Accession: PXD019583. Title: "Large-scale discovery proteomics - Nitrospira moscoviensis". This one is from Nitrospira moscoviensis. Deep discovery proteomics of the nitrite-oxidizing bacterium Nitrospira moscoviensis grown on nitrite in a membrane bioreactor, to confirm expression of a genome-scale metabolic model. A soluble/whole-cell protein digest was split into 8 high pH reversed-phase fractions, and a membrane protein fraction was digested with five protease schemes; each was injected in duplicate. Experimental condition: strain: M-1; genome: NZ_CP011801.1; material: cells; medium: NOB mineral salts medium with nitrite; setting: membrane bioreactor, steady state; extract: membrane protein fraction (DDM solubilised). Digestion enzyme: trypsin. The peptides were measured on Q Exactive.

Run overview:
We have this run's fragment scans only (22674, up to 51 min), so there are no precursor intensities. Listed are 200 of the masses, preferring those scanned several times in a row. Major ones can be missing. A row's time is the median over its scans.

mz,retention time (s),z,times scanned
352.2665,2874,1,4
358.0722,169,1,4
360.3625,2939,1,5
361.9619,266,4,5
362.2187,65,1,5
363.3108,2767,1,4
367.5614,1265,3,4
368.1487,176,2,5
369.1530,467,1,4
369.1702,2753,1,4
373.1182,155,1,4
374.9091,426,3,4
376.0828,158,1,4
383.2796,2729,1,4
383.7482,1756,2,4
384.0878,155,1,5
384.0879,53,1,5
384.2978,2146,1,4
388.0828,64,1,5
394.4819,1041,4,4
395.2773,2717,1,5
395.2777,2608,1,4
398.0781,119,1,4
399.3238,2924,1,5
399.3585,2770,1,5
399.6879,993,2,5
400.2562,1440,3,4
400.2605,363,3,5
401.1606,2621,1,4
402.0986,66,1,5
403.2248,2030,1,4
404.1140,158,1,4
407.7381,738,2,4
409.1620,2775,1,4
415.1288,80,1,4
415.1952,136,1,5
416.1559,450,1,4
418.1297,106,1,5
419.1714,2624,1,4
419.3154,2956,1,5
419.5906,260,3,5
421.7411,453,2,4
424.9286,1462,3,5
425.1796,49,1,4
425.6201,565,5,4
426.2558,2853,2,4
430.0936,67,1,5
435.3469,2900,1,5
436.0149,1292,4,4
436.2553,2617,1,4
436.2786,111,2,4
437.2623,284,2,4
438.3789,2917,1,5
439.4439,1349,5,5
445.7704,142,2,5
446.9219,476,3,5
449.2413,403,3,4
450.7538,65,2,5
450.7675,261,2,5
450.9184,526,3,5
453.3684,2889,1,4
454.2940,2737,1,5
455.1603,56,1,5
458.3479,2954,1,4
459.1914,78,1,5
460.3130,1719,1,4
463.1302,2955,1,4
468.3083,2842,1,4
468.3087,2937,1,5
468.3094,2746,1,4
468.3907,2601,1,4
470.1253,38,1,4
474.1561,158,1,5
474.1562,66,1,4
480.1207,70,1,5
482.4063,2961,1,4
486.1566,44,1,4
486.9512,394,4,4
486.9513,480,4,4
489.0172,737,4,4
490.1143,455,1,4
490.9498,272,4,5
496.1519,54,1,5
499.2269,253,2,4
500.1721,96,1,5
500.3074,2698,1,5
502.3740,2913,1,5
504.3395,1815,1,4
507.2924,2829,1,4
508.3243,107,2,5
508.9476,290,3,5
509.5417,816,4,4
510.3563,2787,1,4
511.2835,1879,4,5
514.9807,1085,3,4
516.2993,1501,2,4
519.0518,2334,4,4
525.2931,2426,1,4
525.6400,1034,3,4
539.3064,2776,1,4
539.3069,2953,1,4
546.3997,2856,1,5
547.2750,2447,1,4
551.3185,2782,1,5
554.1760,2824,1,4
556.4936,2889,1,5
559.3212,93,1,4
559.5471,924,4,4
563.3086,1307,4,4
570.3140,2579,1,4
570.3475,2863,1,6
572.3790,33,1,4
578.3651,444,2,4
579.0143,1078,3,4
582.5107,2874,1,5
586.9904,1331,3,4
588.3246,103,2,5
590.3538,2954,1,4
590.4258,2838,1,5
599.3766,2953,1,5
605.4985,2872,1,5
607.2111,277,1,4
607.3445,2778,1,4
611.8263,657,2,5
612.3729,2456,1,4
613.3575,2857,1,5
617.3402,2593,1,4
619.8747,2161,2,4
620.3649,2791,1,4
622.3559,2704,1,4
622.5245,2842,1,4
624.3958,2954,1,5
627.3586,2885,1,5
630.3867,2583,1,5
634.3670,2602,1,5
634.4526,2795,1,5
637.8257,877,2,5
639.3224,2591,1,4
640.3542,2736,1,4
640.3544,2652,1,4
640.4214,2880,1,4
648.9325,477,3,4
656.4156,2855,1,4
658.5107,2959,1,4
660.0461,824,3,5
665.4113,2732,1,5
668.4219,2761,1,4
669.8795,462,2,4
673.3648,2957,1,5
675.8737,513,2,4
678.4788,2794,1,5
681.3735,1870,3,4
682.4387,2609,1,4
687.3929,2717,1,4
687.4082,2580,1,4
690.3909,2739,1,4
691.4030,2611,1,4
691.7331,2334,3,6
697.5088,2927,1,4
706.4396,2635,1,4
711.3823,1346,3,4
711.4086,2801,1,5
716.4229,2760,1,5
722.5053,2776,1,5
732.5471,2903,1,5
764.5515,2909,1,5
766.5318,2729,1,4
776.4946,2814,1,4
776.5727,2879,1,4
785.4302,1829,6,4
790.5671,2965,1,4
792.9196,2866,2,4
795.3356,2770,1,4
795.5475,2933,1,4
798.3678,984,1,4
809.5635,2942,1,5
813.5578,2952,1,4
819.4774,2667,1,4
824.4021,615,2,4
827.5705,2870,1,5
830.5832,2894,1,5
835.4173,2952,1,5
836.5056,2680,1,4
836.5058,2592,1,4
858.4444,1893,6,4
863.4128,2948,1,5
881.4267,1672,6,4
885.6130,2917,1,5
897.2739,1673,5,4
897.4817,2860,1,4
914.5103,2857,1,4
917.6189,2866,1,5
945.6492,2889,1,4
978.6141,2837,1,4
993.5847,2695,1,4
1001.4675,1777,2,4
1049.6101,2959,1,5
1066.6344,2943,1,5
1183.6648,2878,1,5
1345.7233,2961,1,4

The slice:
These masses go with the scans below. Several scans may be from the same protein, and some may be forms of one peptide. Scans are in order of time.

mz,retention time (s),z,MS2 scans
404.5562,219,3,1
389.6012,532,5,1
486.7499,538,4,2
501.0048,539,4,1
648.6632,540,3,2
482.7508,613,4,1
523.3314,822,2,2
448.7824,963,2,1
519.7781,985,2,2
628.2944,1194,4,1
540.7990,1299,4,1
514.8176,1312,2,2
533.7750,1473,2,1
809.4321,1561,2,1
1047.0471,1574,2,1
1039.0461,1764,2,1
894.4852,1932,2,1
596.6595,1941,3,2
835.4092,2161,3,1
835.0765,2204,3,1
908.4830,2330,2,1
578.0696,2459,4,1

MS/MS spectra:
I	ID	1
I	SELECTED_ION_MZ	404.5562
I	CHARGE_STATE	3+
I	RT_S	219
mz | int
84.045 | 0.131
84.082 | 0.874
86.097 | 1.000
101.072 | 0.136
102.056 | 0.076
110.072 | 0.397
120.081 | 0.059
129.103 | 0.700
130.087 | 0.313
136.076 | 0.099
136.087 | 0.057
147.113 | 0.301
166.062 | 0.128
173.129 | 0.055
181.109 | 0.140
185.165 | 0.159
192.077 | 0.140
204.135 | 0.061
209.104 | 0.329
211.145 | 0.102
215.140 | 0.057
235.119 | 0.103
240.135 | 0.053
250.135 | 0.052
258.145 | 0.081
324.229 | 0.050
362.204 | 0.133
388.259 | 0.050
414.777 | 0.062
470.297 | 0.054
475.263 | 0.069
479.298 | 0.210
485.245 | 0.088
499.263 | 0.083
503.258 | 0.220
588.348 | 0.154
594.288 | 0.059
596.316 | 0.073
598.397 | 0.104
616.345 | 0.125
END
Leading candidate: RGTTSLPHGTGK
Reliability: 0.99
Source protein: Large ribosomal subunit protein uL1 (rplA, A0A0K2G9K8)
Matched peaks: 84.082 [imm. K-NH3] | 86.097 [imm. L/I] | 110.072 [imm. H] | 129.103 [y1-H2O] | 130.087 [y1-NH3] | 147.113 [y1] | 204.135 [y2] | 250.135 [y5++] | 362.204 [y4] | 475.263 [a5] | 485.245 [b5-H2O] | 499.263 [y5] | 503.258 [b5] | 588.348 [a6] | 596.316 [y6] | 616.345 [b6]

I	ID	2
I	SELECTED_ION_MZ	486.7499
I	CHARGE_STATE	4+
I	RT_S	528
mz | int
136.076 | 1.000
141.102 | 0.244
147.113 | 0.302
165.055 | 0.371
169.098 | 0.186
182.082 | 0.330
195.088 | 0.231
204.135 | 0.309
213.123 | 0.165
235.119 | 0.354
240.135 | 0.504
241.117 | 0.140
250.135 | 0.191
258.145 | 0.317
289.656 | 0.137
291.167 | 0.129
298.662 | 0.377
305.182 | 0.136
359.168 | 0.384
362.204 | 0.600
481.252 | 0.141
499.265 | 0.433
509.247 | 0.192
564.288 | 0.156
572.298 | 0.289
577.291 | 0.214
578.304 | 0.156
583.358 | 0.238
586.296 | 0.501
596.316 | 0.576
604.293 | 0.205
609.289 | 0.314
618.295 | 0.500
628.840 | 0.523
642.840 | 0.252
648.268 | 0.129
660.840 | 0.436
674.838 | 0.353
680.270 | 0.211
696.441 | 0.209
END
Compared with scan 1, the neutral mass is about 732.32 Da heavier. Shared peaks include scan 1's y1, y2, y4, y5, y5++ and y6.
Leading candidate: RSDQM[Oxidation]VRGTTSLPHGTGK
Reliability: 0.90
Source protein: Large ribosomal subunit protein uL1 (rplA, A0A0K2G9K8)
Matched peaks: 147.113 [y1] | 204.135 [y2] | 250.135 [y5++] | 289.656 [y6-H2O++] | 298.662 [y6++] | 305.182 [y3] | 359.168 [b3] | 362.204 [y4] | 481.252 [y5-H2O] | 499.265 [y5] | 578.304 [y6-H2O] | 596.316 [y6] | 609.289 [b11-H2O++] | 618.295 [b11++] | 674.838 [b12++]

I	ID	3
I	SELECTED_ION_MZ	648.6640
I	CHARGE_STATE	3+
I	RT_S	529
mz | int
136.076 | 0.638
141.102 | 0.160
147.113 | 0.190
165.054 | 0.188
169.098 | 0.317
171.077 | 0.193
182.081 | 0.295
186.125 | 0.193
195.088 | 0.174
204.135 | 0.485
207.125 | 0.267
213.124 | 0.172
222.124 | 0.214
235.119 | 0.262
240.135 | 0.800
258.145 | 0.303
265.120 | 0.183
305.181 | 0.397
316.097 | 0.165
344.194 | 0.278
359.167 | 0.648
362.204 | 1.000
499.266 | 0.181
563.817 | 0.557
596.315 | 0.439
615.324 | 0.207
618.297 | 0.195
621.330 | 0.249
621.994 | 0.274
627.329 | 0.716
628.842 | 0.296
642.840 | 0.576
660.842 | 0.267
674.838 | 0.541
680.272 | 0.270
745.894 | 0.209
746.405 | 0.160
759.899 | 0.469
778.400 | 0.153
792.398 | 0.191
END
Same neutral mass as scan 2, in a different charge state and at about the same time. Recurring here: that scan's b11++, b12++, y1, y2, y3, y4, y5 and y6.
Leading candidate: RSDQM[Oxidation]VRGTTSLPHGTGK
Reliability: 0.90
Source protein: Large ribosomal subunit protein uL1 (rplA, A0A0K2G9K8)
Matched peaks: 147.113 [y1] | 186.125 [y2-H2O] | 204.135 [y2] | 305.181 [y3] | 344.194 [y4-H2O] | 359.167 [b3] | 362.204 [y4] | 499.266 [y5] | 596.315 [y6] | 618.297 [b11++] | 627.329 [p-CH4SO+++] | 674.838 [b12++]

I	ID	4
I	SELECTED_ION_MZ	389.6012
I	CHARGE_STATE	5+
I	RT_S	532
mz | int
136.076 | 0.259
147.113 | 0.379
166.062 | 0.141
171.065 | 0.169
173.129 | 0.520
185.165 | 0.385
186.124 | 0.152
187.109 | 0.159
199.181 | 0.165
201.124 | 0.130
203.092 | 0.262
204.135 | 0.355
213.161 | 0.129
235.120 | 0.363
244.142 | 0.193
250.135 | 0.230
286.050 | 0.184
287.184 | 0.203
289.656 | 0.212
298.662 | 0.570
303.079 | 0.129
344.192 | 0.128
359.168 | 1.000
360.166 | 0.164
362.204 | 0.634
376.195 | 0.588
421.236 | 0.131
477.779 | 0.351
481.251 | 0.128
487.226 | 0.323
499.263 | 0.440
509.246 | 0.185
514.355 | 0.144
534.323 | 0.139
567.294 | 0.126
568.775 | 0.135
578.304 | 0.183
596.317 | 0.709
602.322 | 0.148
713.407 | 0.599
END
Same neutral mass as scan 3, in a different charge state and at about the same time. The peaks in common include that scan's b3, y1, y2, y4, y5 and y6.
Leading candidate: RSDQM[Oxidation]VRGTTSLPHGTGK
Reliability: 0.90
Source protein: Large ribosomal subunit protein uL1 (rplA, A0A0K2G9K8)
Matched peaks: 147.113 [y1] | 173.129 [internal SL-CO] | 186.124 [y2-H2O] | 187.109 [y2-NH3] | 201.124 [internal SL] | 204.135 [y2] | 235.120 [internal PH] | 244.142 [b2] | 250.135 [y5++] | 289.656 [y6-H2O++] | 298.662 [y6++] | 344.192 [y4-H2O] | 359.168 [b3] | 362.204 [y4] | 481.251 [y5-H2O] | 487.226 [b4] | 499.263 [y5] | 578.304 [y6-H2O] | 596.317 [y6]

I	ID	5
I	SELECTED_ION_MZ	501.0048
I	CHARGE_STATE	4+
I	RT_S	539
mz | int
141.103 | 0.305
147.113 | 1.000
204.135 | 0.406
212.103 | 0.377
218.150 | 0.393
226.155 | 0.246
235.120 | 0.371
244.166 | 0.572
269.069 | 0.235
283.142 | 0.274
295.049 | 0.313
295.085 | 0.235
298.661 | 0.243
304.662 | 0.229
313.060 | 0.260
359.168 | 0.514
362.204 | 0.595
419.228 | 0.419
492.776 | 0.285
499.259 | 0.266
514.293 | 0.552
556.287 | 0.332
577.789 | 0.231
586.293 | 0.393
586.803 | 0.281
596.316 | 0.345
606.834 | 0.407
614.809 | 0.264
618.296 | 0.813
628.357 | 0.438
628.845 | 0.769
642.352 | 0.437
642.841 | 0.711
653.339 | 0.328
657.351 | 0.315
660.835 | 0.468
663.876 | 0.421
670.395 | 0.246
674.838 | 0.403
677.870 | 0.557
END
Leading candidate: RSDQM[Oxidation]VRGTTSLPH[Carbamidomethyl]GTGK
Reliability: 0.35
Source protein: Large ribosomal subunit protein uL1 (rplA, A0A0K2G9K8), if the peptide is right
Matched peaks: 147.113 [y1] | 204.135 [y2] | 359.168 [b3] | 362.204 [y4] | 556.287 [y5] | 618.296 [b11++] | 653.339 [y6] | 674.838 [b12++]

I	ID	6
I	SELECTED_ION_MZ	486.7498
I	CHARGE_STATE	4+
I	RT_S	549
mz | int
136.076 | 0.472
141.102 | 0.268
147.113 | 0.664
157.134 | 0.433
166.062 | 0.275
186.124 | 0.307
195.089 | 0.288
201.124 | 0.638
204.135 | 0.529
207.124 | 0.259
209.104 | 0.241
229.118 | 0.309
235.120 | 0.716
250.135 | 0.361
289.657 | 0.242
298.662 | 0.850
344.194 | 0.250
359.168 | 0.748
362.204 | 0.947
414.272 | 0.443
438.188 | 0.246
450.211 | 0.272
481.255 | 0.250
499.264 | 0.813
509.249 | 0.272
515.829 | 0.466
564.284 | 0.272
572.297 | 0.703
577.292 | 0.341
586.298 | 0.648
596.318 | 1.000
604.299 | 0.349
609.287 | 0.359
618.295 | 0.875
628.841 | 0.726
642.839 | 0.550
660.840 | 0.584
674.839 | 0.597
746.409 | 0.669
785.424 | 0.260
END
Same neutral mass as scan 3, in a different charge state and at about the same time. The peaks in common include that scan's b3, b11++, b12++, y1, y2, y4, y5 and y6.
Leading candidate: RSDQM[Oxidation]VRGTTSLPHGTGK
Reliability: 0.90
Source protein: Large ribosomal subunit protein uL1 (rplA, A0A0K2G9K8)
Matched peaks: 147.113 [y1] | 186.124 [y2-H2O] | 195.089 [internal HG] | 201.124 [internal SL] | 204.135 [y2] | 207.124 [internal PH-CO] | 235.120 [internal PH] | 250.135 [y5++] | 289.657 [y6-H2O++] | 298.662 [y6++] | 344.194 [y4-H2O] | 359.168 [b3] | 362.204 [y4] | 450.211 [internal PHGTG] | 481.255 [y5-H2O] | 499.264 [y5] | 596.318 [y6] | 609.287 [b11-H2O++] | 618.295 [b11++] | 674.839 [b12++]

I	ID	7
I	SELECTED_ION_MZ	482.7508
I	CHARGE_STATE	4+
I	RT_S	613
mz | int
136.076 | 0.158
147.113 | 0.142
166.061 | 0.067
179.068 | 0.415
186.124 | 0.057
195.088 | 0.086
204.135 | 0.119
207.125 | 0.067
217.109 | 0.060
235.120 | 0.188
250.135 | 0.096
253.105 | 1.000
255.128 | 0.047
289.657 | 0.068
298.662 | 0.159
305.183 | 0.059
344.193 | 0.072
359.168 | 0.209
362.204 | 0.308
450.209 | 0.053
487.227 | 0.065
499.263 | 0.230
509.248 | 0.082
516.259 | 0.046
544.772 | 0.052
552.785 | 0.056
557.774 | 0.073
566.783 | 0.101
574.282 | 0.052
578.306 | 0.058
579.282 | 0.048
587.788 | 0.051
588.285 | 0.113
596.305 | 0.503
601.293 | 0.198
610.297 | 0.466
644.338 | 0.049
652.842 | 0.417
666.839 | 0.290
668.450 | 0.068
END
Relative to scan 4, this peptide measures about 16.00 Da lighter. Shared peaks include scan 4's b3, b4, y1, y2, y4, y5, y5++ and y6++.
Leading candidate: RSDQMVRGTTSLPHGTGK
Reliability: 0.99
Source protein: Large ribosomal subunit protein uL1 (rplA, A0A0K2G9K8)
Matched peaks: 147.113 [y1] | 186.124 [y2-H2O] | 195.088 [internal HG] | 204.135 [y2] | 207.125 [internal PH-CO] | 235.120 [internal PH] | 250.135 [y5++] | 289.657 [y6-H2O++] | 298.662 [y6++] | 305.183 [y3] | 344.193 [y4-H2O] | 359.168 [b3] | 362.204 [y4] | 450.209 [internal PHGTG] | 487.227 [b4] | 499.263 [y5] | 516.259 [b9++] | 557.774 [b10-H2O++] | 566.783 [b10++] | 578.306 [y6-H2O] | 601.293 [b11-H2O++] | 610.297 [b11++] | 666.839 [b12++]

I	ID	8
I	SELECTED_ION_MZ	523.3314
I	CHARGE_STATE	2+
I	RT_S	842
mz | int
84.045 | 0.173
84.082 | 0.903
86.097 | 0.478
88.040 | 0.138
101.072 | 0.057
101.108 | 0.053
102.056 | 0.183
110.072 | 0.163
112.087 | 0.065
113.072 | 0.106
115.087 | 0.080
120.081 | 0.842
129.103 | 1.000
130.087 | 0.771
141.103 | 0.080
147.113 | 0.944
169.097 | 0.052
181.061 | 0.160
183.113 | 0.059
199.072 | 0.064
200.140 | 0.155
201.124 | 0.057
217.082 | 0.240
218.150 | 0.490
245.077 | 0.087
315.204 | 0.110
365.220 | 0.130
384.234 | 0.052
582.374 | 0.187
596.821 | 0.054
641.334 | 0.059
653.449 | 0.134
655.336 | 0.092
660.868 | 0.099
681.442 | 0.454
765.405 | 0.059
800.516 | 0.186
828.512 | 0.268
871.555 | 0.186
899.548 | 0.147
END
Leading candidate: QVRVVVFAK
Reliability: 0.99
Source protein: Large ribosomal subunit protein uL1 (rplA, A0A0K2G9K8)
Matched peaks: 84.045 [imm. Q-NH3] | 84.082 [imm. K-NH3] | 101.072 [a1] | 101.108 [imm. K] | 112.087 [imm. R-NH3] | 120.081 [imm. F] | 129.103 [y1-H2O] | 130.087 [y1-NH3] | 147.113 [y1] | 200.140 [a2] | 201.124 [y2-NH3] | 218.150 [y2] | 365.220 [y3] | 384.234 [b3] | 582.374 [b5] | 653.449 [a6] | 681.442 [b6] | 800.516 [a7] | 828.512 [b7] | 871.555 [a8] | 899.548 [b8]

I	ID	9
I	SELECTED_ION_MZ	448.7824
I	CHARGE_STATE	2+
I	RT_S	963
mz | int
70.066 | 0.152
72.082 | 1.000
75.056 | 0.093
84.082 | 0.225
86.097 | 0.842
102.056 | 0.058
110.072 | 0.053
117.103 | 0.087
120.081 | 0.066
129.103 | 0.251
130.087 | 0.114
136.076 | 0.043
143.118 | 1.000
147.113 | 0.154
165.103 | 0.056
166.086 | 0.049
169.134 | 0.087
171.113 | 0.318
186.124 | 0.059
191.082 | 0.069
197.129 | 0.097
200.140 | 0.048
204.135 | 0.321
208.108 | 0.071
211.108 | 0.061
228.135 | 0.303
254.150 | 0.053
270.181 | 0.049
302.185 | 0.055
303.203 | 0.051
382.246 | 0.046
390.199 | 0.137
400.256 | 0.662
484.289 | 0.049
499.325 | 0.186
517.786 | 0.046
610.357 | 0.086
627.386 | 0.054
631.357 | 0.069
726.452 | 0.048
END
Leading candidate: GIVQVPVGK
Reliability: 0.99
Source protein: Large ribosomal subunit protein uL1 (rplA, A0A0K2G9K8)
Matched peaks: 70.066 [imm. P] | 72.082 [imm. V] | 84.082 [imm. K-NH3] | 86.097 [imm. L/I] | 129.103 [y1-H2O] | 130.087 [y1-NH3] | 143.118 [a2] | 147.113 [y1] | 169.134 [internal VP-CO] | 171.113 [b2] | 186.124 [y2-H2O] | 197.129 [internal VP] | 200.140 [internal VQ-CO] | 204.135 [y2] | 228.135 [internal VQ] | 254.150 [internal PVG] | 270.181 [b3] | 303.203 [y3] | 382.246 [y4-H2O] | 400.256 [y4] | 499.325 [y5] | 610.357 [y6-NH3] | 627.386 [y6] | 726.452 [y7]

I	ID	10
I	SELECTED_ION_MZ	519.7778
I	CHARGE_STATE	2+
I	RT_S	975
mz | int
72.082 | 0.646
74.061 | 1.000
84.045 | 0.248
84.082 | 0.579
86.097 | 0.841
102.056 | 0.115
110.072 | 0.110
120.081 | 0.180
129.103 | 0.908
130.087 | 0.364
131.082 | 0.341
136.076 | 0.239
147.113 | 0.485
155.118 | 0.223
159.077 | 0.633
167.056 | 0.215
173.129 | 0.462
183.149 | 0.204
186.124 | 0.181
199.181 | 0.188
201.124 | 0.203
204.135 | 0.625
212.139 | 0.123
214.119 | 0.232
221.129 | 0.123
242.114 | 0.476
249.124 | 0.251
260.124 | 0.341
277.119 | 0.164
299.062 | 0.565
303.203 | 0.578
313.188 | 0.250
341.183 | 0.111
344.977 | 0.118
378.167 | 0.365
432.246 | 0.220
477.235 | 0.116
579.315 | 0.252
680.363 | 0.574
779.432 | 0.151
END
Leading candidate: TGTVTFEVGK
Reliability: 0.99
Source protein: Large ribosomal subunit protein uL1 (rplA, A0A0K2G9K8)
Matched peaks: 72.082 [imm. V] | 74.061 [a1] | 84.045 [imm. E-H2O] | 84.082 [imm. K-NH3] | 102.056 [imm. E] | 120.081 [imm. F] | 129.103 [y1-H2O] | 130.087 [y1-NH3] | 131.082 [a2] | 147.113 [y1] | 159.077 [b2] | 173.129 [internal TV-CO] | 186.124 [y2-H2O] | 201.124 [internal TV] | 204.135 [y2] | 221.129 [internal TF-CO] | 242.114 [b3-H2O] | 249.124 [internal TF] | 260.124 [b3] | 277.119 [internal FE] | 303.203 [y3] | 341.183 [b4-H2O] | 378.167 [internal TFE] | 432.246 [y4] | 477.235 [internal VTFE] | 579.315 [y5] | 680.363 [y6] | 779.432 [y7]

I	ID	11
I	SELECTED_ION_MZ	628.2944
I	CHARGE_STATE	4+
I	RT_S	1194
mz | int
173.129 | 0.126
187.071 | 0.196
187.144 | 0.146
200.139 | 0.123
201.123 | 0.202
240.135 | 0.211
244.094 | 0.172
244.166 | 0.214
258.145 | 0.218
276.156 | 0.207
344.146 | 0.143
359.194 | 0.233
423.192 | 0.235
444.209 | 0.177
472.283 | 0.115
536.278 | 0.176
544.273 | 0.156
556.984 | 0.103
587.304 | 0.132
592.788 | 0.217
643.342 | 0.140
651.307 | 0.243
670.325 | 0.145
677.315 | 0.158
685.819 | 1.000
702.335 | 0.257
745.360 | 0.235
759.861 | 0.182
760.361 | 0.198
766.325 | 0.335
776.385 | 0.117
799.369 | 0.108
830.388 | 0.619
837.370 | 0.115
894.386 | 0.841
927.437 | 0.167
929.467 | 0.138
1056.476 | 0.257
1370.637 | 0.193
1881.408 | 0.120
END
Leading candidate: GEKEQEARQAGADFVGADDLM[Oxidation]EK
Reliability: 0.99
Source protein: Large ribosomal subunit protein uL1 (rplA, A0A0K2G9K8)
Matched peaks: 187.071 [b2] | 244.094 [internal GAD] | 258.145 [y2-H2O] | 276.156 [y2] | 344.146 [internal DDL] | 359.194 [y3-CH4SO] | 423.192 [y3] | 444.209 [b4] | 536.278 [y4] | 587.304 [y5-CH4SO] | 592.788 [b11++] | 651.307 [y5] | 677.315 [b13-NH3++] | 685.819 [b13++] | 702.335 [y6-CH4SO] | 766.325 [y6] | 830.388 [y8-CH4SO] | 837.370 [y7] | 894.386 [y8] | 1370.637 [b13]

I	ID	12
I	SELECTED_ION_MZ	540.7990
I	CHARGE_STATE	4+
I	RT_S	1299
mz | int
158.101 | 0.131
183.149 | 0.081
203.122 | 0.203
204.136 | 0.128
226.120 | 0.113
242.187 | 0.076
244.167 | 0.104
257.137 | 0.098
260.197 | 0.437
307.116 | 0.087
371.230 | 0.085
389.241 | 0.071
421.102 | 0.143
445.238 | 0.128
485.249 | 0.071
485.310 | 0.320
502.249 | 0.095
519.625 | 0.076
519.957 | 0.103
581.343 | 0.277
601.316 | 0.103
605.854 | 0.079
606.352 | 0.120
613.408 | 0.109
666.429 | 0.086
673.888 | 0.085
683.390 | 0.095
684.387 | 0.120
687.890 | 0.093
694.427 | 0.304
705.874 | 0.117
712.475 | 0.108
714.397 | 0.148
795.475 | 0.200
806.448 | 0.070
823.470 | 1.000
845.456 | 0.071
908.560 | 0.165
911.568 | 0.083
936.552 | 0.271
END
Leading candidate: no confident match

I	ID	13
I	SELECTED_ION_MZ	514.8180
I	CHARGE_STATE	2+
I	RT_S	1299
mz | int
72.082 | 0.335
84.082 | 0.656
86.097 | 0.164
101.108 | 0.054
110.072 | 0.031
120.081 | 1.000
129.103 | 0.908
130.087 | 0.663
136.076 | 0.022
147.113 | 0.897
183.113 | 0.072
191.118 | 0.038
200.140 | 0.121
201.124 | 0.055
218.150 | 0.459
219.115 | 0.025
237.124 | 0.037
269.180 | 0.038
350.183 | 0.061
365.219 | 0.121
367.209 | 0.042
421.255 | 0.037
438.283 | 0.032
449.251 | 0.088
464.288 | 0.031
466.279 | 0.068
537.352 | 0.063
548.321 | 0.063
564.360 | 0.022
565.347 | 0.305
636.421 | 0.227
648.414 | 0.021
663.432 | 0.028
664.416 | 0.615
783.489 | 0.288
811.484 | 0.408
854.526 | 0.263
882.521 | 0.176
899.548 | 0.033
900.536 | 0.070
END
Compared with scan 8, the neutral mass is about 17.03 Da lighter. Recurring here: that scan's y1, y2 and y3. Shifted by that mass: scan 8's b3 to 367.209, b5 to 565.347, b6 to 664.416, b7 to 811.484, b8 to 882.521.
Leading candidate: [Gln->pyro-Glu]-QVRVVVFAK
Reliability: 0.99
Source protein: Large ribosomal subunit protein uL1 (rplA, A0A0K2G9K8)
Matched peaks: 72.082 [imm. V] | 84.082 [imm. K-NH3] | 101.108 [imm. K] | 120.081 [imm. F] | 129.103 [y1-H2O] | 130.087 [y1-NH3] | 147.113 [y1] | 183.113 [a2] | 191.118 [internal FA-CO] | 200.140 [y2-H2O] | 201.124 [y2-NH3] | 218.150 [y2] | 219.115 [internal FA] | 350.183 [b3-NH3] | 365.219 [y3] | 367.209 [b3] | 438.283 [a4] | 449.251 [b4-NH3] | 464.288 [y4] | 466.279 [b4] | 537.352 [a5] | 548.321 [b5-NH3] | 565.347 [b5] | 636.421 [a6] | 664.416 [b6] | 783.489 [a7] | 811.484 [b7] | 854.526 [a8] | 882.521 [b8]

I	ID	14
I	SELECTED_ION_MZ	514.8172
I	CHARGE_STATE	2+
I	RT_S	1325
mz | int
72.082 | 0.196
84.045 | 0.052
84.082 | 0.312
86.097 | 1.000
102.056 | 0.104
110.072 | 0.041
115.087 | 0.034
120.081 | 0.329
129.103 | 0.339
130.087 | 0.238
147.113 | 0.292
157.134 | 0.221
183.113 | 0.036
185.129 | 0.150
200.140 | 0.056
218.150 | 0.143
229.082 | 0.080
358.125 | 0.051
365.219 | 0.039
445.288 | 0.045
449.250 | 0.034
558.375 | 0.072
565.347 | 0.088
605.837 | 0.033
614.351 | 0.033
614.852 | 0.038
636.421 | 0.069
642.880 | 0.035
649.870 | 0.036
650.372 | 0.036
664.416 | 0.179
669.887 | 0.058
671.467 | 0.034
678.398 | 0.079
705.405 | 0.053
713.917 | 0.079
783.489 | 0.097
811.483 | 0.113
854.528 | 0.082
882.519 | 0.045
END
The same precursor as scan 13 and at about the same time. Recurring here: that scan's b5, b6, b7, b8, y1, y2 and y3.
Leading candidate: [Gln->pyro-Glu]-QVRVVVFAK
Reliability: 0.99
Source protein: Large ribosomal subunit protein uL1 (rplA, A0A0K2G9K8)
Matched peaks: 72.082 [imm. V] | 84.045 [a1] | 84.082 [imm. K-NH3] | 120.081 [imm. F] | 129.103 [y1-H2O] | 130.087 [y1-NH3] | 147.113 [y1] | 183.113 [a2] | 200.140 [y2-H2O] | 218.150 [y2] | 365.219 [y3] | 449.250 [b4-NH3] | 565.347 [b5] | 636.421 [a6] | 664.416 [b6] | 783.489 [a7] | 811.483 [b7] | 854.528 [a8] | 882.519 [b8]

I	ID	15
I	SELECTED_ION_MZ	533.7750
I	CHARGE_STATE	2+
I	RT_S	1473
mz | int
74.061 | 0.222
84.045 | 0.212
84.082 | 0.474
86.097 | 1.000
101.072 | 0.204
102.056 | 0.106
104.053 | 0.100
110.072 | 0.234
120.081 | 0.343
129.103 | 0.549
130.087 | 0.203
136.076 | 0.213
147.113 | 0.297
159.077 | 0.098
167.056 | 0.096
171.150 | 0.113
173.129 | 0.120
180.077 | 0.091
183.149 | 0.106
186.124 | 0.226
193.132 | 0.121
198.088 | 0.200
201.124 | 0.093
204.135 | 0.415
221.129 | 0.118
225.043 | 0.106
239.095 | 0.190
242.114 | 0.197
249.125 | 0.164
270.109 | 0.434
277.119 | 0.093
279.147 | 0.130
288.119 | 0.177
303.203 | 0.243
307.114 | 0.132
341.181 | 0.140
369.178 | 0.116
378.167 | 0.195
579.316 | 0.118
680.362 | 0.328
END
Against scan 10, this peptide measures about 27.99 Da heavier. Shared peaks include scan 10's y1, y2, y3, y5 and y6. Moved by the same mass: scan 10's b3 to 288.119.
Leading candidate: [Formyl]-TGTVTFEVGK
Reliability: 0.65
Close rivals: TGT[Formyl]VTFEVGK 0.20
Same sequence; the site is what is uncertain.
Source protein: Large ribosomal subunit protein uL1 (rplA, A0A0K2G9K8)
Matched peaks, assuming the first: 74.061 [imm. T] | 84.045 [imm. E-H2O] | 84.082 [imm. K-NH3] | 102.056 [a1] | 120.081 [imm. F] | 129.103 [y1-H2O] | 130.087 [y1-NH3] | 147.113 [y1] | 159.077 [a2] | 186.124 [y2-H2O] | 204.135 [y2] | 270.109 [b3-H2O] | 288.119 [b3] | 303.203 [y3] | 369.178 [b4-H2O] | 378.167 [internal TFE] | 579.316 [y5] | 680.362 [y6]

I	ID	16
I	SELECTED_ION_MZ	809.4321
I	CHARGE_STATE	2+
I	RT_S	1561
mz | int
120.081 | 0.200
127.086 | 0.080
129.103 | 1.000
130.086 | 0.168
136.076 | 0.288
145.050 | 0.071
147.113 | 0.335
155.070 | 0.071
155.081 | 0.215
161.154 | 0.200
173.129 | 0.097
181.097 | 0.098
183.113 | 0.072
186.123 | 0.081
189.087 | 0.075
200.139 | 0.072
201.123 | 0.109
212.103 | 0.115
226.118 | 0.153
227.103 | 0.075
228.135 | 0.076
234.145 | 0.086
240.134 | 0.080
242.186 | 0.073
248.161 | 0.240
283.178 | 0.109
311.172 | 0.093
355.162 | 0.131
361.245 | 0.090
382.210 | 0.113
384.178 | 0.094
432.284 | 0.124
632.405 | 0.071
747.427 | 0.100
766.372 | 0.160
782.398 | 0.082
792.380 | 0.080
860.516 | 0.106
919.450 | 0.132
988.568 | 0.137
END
Leading candidate: STMGPGVQLDTVALTK
Reliability: 0.99
Source protein: Large ribosomal subunit protein uL1 (rplA, A0A0K2G9K8)
Matched peaks: 129.103 [y1-H2O] | 130.086 [y1-NH3] | 147.113 [y1] | 189.087 [b2] | 212.103 [internal GPG] | 248.161 [y2] | 311.172 [internal GPGV] | 361.245 [y3] | 382.210 [internal PGVQ] | 432.284 [y4] | 632.405 [y6] | 747.427 [y7] | 860.516 [y8] | 988.568 [y9]

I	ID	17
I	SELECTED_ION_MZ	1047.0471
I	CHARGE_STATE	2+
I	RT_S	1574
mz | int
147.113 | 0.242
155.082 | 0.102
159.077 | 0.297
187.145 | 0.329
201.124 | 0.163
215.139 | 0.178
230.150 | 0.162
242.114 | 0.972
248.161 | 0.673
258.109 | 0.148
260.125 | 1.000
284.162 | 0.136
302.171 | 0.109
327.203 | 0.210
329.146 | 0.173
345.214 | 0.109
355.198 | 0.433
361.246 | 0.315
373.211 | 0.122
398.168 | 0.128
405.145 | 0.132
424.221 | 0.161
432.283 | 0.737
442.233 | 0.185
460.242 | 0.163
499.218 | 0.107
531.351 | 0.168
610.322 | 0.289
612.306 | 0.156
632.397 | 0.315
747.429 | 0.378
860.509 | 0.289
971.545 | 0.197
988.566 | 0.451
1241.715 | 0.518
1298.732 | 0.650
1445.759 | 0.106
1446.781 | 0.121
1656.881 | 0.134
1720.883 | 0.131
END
Against scan 16, this peptide measures about 475.23 Da heavier. The peaks in common include scan 16's y1, y2, y3, y4, y6, y7, y8 and y9.
Leading candidate: SATISSTM[Oxidation]GPGVQLDTVALTK
Reliability: 0.99
Source protein: Large ribosomal subunit protein uL1 (rplA, A0A0K2G9K8)
Matched peaks: 147.113 [y1] | 155.082 [internal GP] | 159.077 [b2] | 187.145 [internal TI-CO] | 201.124 [internal IS] | 215.139 [internal TI] | 230.150 [y2-H2O] | 242.114 [b3-H2O] | 248.161 [y2] | 260.125 [b3] | 284.162 [internal TIS-H2O] | 302.171 [internal TIS] | 345.214 [a4] | 355.198 [b4-H2O] | 361.246 [y3] | 373.211 [b4] | 432.283 [y4] | 442.233 [b5-H2O] | 460.242 [b5] | 531.351 [y5] | 610.322 [internal PGVQLD] | 632.397 [y6] | 747.429 [y7] | 860.509 [y8] | 971.545 [y9-NH3] | 988.566 [y9] | 1241.715 [y12] | 1298.732 [y13] | 1445.759 [y14] | 1656.881 [y17-CH4SO] | 1720.883 [y17]

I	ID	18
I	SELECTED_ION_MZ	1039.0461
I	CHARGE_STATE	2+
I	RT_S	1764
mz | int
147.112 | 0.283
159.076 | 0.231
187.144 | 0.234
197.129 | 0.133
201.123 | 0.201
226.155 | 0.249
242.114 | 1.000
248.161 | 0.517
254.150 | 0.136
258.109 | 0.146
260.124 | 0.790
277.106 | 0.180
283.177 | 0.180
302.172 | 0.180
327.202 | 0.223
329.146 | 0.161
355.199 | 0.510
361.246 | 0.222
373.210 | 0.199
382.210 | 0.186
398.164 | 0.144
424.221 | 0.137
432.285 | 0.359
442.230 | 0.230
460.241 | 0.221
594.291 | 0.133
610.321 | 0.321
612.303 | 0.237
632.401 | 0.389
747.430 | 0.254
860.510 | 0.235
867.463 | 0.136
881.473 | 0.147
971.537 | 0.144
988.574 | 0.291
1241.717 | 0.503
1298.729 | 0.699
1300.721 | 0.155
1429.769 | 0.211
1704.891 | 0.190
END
Relative to scan 17, the neutral mass is about 16.00 Da lighter. Shared peaks include scan 17's y3, y4, y6, y7, y8, y9, y12 and y13. Moved by the same mass: that scan's y14 to 1429.769, y17 to 1704.891.
Leading candidate: SATISSTMGPGVQLDTVALTK
Reliability: 0.99
Source protein: Large ribosomal subunit protein uL1 (rplA, A0A0K2G9K8)
Matched peaks: 147.112 [y1] | 159.076 [b2] | 201.123 [internal IS] | 242.114 [b3-H2O] | 248.161 [y2] | 254.150 [internal PGV] | 260.124 [b3] | 302.172 [internal TIS] | 355.199 [b4-H2O] | 361.246 [y3] | 373.210 [b4] | 382.210 [internal PGVQ] | 432.285 [y4] | 442.230 [b5-H2O] | 460.241 [b5] | 610.321 [internal PGVQLD] | 632.401 [y6] | 747.430 [y7] | 860.510 [y8] | 971.537 [y9-NH3] | 988.574 [y9] | 1241.717 [y12] | 1298.729 [y13] | 1429.769 [y14] | 1704.891 [y17]

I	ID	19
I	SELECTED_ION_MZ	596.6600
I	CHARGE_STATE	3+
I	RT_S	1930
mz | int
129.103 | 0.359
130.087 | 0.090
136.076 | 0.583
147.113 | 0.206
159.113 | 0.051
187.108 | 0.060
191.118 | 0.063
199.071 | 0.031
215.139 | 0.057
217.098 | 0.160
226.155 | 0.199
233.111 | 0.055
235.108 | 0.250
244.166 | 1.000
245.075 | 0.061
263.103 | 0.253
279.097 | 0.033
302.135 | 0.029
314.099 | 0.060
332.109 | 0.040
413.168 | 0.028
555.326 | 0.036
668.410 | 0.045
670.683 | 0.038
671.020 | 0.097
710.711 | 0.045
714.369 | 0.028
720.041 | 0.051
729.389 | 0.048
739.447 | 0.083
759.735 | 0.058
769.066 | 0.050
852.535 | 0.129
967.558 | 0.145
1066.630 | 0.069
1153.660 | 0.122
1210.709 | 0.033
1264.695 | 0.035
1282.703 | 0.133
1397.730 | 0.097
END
Leading candidate: FDESVDLALRLGIDPK
Reliability: 0.90
Source protein: Large ribosomal subunit protein uL1 (rplA, A0A0K2G9K8)
Matched peaks: 129.103 [y1-H2O] | 130.087 [y1-NH3] | 147.113 [y1] | 226.155 [y2-H2O] | 235.108 [a2] | 244.166 [y2] | 263.103 [b2] | 302.135 [internal SVD] | 314.099 [internal DES-H2O] | 332.109 [internal DES] | 1210.709 [y11]

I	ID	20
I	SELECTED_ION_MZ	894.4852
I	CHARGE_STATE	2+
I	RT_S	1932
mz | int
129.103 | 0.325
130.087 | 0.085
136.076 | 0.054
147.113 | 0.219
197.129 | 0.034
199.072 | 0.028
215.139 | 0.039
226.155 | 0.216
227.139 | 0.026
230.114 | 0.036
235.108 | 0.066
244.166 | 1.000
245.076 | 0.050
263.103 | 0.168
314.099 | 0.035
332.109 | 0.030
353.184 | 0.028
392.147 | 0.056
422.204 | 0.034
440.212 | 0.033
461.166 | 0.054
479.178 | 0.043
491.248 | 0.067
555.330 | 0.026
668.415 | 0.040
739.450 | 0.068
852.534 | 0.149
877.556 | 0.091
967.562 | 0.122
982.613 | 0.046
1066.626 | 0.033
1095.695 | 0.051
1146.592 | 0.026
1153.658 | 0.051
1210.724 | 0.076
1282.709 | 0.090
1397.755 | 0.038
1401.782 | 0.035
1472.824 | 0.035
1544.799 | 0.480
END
Same neutral mass as scan 19, at another charge and at about the same time. Shared peaks include scan 19's b2, y1, y2 and y11.
Leading candidate: FDESVDLALRLGIDPK
Reliability: 0.99
Source protein: Large ribosomal subunit protein uL1 (rplA, A0A0K2G9K8)
Matched peaks: 129.103 [y1-H2O] | 130.087 [y1-NH3] | 147.113 [y1] | 226.155 [y2-H2O] | 227.139 [y2-NH3] | 235.108 [a2] | 244.166 [y2] | 245.076 [internal DE] | 263.103 [b2] | 314.099 [internal DES-H2O] | 332.109 [internal DES] | 392.147 [b3] | 461.166 [b4-H2O] | 479.178 [b4] | 982.613 [y9] | 1095.695 [y10] | 1146.592 [b10] | 1210.724 [y11] | 1544.799 [b14]

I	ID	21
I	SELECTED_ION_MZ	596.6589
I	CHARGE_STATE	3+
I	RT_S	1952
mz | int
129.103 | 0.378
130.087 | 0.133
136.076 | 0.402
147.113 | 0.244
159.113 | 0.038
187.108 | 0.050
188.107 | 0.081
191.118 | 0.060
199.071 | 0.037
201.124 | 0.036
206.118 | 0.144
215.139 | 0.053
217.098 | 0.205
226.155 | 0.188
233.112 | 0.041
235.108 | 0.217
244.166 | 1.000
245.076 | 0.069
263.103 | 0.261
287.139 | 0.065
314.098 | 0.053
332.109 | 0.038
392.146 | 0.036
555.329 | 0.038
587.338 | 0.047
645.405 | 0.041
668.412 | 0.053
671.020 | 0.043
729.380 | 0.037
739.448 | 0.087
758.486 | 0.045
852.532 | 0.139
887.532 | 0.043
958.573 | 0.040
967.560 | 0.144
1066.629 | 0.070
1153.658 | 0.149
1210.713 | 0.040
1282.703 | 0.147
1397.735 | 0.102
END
The same neutral mass as scan 20, in a different charge state and at about the same time. Shared peaks include scan 20's b2, b3, y1, y2 and y11.
Leading candidate: FDESVDLALRLGIDPK
Reliability: 0.90
Source protein: Large ribosomal subunit protein uL1 (rplA, A0A0K2G9K8)
Matched peaks: 129.103 [y1-H2O] | 130.087 [y1-NH3] | 147.113 [y1] | 226.155 [y2-H2O] | 235.108 [a2] | 244.166 [y2] | 263.103 [b2] | 314.098 [internal DES-H2O] | 332.109 [internal DES] | 392.146 [b3] | 1210.713 [y11]

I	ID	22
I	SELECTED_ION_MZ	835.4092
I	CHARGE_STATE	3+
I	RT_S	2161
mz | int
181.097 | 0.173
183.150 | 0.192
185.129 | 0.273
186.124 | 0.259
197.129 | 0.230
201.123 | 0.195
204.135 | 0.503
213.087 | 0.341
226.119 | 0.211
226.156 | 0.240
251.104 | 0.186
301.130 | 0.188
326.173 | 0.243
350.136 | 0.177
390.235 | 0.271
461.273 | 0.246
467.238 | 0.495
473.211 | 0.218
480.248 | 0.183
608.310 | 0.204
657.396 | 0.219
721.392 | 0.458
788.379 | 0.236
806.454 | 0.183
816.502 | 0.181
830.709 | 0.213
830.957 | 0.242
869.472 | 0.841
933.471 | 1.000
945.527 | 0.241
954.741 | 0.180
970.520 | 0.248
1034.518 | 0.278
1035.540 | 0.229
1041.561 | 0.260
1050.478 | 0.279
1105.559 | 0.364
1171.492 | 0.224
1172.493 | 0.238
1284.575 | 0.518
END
Leading candidate: IKGGWMDFDYAIATPDLM[Oxidation]ASVGK picked at isotope +2
Reliability: 0.99
Source protein: Large ribosomal subunit protein uL1 (rplA, A0A0K2G9K8)
Matched peaks: 185.129 [internal AI] | 186.124 [y2-H2O] | 204.135 [y2] | 213.087 [internal PD] | 301.130 [internal GGW] | 326.173 [internal PDL] | 350.136 [internal DYA] | 390.235 [y4] | 461.273 [y5] | 467.238 [y9++] | 473.211 [internal PDLM[Oxidation]] | 608.310 [y6] | 657.396 [y7-CH4SO] | 721.392 [y7] | 788.379 [b7] | 869.472 [y9-CH4SO] | 933.471 [y9] | 970.520 [y10-CH4SO] | 1034.518 [y10] | 1041.561 [y11-CH4SO] | 1050.478 [b9] | 1105.559 [y11] | 1284.575 [b11]

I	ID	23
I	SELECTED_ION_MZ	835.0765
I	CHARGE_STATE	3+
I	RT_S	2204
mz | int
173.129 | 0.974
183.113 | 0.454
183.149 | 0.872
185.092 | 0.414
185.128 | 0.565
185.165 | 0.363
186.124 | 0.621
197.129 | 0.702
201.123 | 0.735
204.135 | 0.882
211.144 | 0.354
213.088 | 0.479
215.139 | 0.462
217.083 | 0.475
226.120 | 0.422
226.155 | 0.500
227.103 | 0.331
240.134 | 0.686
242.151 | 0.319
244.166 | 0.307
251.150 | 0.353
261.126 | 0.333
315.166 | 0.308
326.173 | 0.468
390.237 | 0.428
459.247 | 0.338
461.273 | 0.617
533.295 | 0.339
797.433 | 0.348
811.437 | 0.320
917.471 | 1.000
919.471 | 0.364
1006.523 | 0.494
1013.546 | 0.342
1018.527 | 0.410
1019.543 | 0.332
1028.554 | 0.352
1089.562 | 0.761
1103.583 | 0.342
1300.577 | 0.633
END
Leading candidate: IKGGWM[Oxidation]DFDYAIATPDLMASVGK picked at isotope +1
Reliability: 0.90
Source protein: Large ribosomal subunit protein uL1 (rplA, A0A0K2G9K8)
Matched peaks: 186.124 [y2-H2O] | 204.135 [y2] | 315.166 [internal ASVG] | 326.173 [internal PDL] | 390.237 [y4] | 459.247 [y9++] | 461.273 [y5] | 917.471 [y9] | 1018.527 [y10] | 1089.562 [y11] | 1300.577 [b11]

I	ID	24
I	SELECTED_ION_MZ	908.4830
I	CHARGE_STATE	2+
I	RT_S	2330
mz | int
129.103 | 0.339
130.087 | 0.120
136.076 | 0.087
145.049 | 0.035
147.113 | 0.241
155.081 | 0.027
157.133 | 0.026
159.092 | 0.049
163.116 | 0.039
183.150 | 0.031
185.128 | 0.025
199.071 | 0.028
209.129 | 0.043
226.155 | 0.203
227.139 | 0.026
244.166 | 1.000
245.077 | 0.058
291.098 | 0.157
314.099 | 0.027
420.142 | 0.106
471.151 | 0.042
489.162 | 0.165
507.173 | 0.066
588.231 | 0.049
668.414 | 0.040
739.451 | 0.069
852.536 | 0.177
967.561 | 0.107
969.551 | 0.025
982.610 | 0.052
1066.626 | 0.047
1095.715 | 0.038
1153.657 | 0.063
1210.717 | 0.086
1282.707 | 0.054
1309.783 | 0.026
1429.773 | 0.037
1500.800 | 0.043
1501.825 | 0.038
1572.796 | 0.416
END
Leading candidate: [Formyl]-FDESVDLALRLGIDPK
Reliability: 0.40
Source protein: Large ribosomal subunit protein uL1 (rplA, A0A0K2G9K8), if the peptide is right
Matched peaks: 129.103 [y1-H2O] | 130.087 [y1-NH3] | 147.113 [y1] | 157.133 [internal LA-CO] | 185.128 [internal LA] | 226.155 [y2-H2O] | 227.139 [y2-NH3] | 244.166 [y2] | 245.077 [internal DE] | 291.098 [b2] | 420.142 [b3] | 489.162 [b4-H2O] | 507.173 [b4] | 588.231 [b5-H2O] | 982.610 [y9] | 1210.717 [y11] | 1309.783 [y12] | 1572.796 [b14]

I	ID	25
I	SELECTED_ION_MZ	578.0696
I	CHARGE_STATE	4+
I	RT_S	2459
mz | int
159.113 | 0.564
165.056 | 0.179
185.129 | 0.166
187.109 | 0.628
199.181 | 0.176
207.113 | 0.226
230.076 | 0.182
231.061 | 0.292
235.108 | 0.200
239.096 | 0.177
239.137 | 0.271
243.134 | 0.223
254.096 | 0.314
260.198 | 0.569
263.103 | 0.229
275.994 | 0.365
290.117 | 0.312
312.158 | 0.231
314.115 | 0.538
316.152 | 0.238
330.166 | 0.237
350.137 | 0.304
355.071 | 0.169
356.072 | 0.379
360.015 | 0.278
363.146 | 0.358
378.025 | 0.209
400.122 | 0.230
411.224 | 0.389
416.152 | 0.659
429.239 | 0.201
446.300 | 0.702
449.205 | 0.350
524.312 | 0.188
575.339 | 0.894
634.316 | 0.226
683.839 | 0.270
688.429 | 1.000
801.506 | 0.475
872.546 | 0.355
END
Leading candidate: VSFDVNKLYDNAAAIIESVIK
Reliability: 0.90
Source protein: Large ribosomal subunit protein uL1 (rplA, A0A0K2G9K8)
Matched peaks: 159.113 [a2] | 185.129 [internal AI] | 187.109 [b2] | 207.113 [internal SF-CO] | 230.076 [internal DN] | 235.108 [internal SF] | 243.134 [internal IE] | 260.198 [y2] | 263.103 [internal FD] | 312.158 [internal IES-H2O] | 316.152 [internal ESV] | 330.166 [internal IES] | 350.137 [internal SFD] | 429.239 [internal IESV] | 446.300 [y4] | 449.205 [b4] | 575.339 [y5] | 683.839 [b12++] | 688.429 [y6] | 801.506 [y7] | 872.546 [y8]

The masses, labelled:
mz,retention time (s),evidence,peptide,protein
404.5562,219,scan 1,RGTTSLPHGTGK,rplA
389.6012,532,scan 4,RSDQM[Oxidation]VRGTTSLPHGTGK,rplA
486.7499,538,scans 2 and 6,RSDQM[Oxidation]VRGTTSLPHGTGK,rplA
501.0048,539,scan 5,RSDQM[Oxidation]VRGTTSLPH[Carbamidomethyl]GTGK (only a guess),"rplA, if the peptide is right"
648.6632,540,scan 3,RSDQM[Oxidation]VRGTTSLPHGTGK,rplA
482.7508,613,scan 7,RSDQMVRGTTSLPHGTGK,rplA
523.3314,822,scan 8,QVRVVVFAK,rplA
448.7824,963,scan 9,GIVQVPVGK,rplA
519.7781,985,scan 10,TGTVTFEVGK,rplA
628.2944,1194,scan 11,GEKEQEARQAGADFVGADDLM[Oxidation]EK,rplA
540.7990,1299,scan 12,no label,-
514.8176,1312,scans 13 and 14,[Gln->pyro-Glu]-QVRVVVFAK,rplA
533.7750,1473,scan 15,[Formyl]-TGTVTFEVGK (site uncertain),rplA
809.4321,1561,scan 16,STMGPGVQLDTVALTK,rplA
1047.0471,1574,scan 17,SATISSTM[Oxidation]GPGVQLDTVALTK,rplA
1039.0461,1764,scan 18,SATISSTMGPGVQLDTVALTK,rplA
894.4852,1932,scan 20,FDESVDLALRLGIDPK,rplA
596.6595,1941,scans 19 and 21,FDESVDLALRLGIDPK,rplA
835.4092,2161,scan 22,IKGGWMDFDYAIATPDLM[Oxidation]ASVGK picked at isotope +2,rplA
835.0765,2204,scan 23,IKGGWM[Oxidation]DFDYAIATPDLMASVGK picked at isotope +1,rplA
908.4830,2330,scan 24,[Formyl]-FDESVDLALRLGIDPK (only a guess),"rplA, if the peptide is right"
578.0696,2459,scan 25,VSFDVNKLYDNAAAIIESVIK,rplA

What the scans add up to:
- Scans 1, 2, 3, 4, 6, 7, 8, 9, 10, 11, 13, 14, 15, 16, 17, 18, 19, 20, 21, 22, 23 and 25: 11 peptides of Large ribosomal subunit protein uL1 (rplA, A0A0K2G9K8). These scans cover residues 34-122, 138-147, 165-194 and 207-227 of its 230 residues. Scans 5 and 24 may belong here too.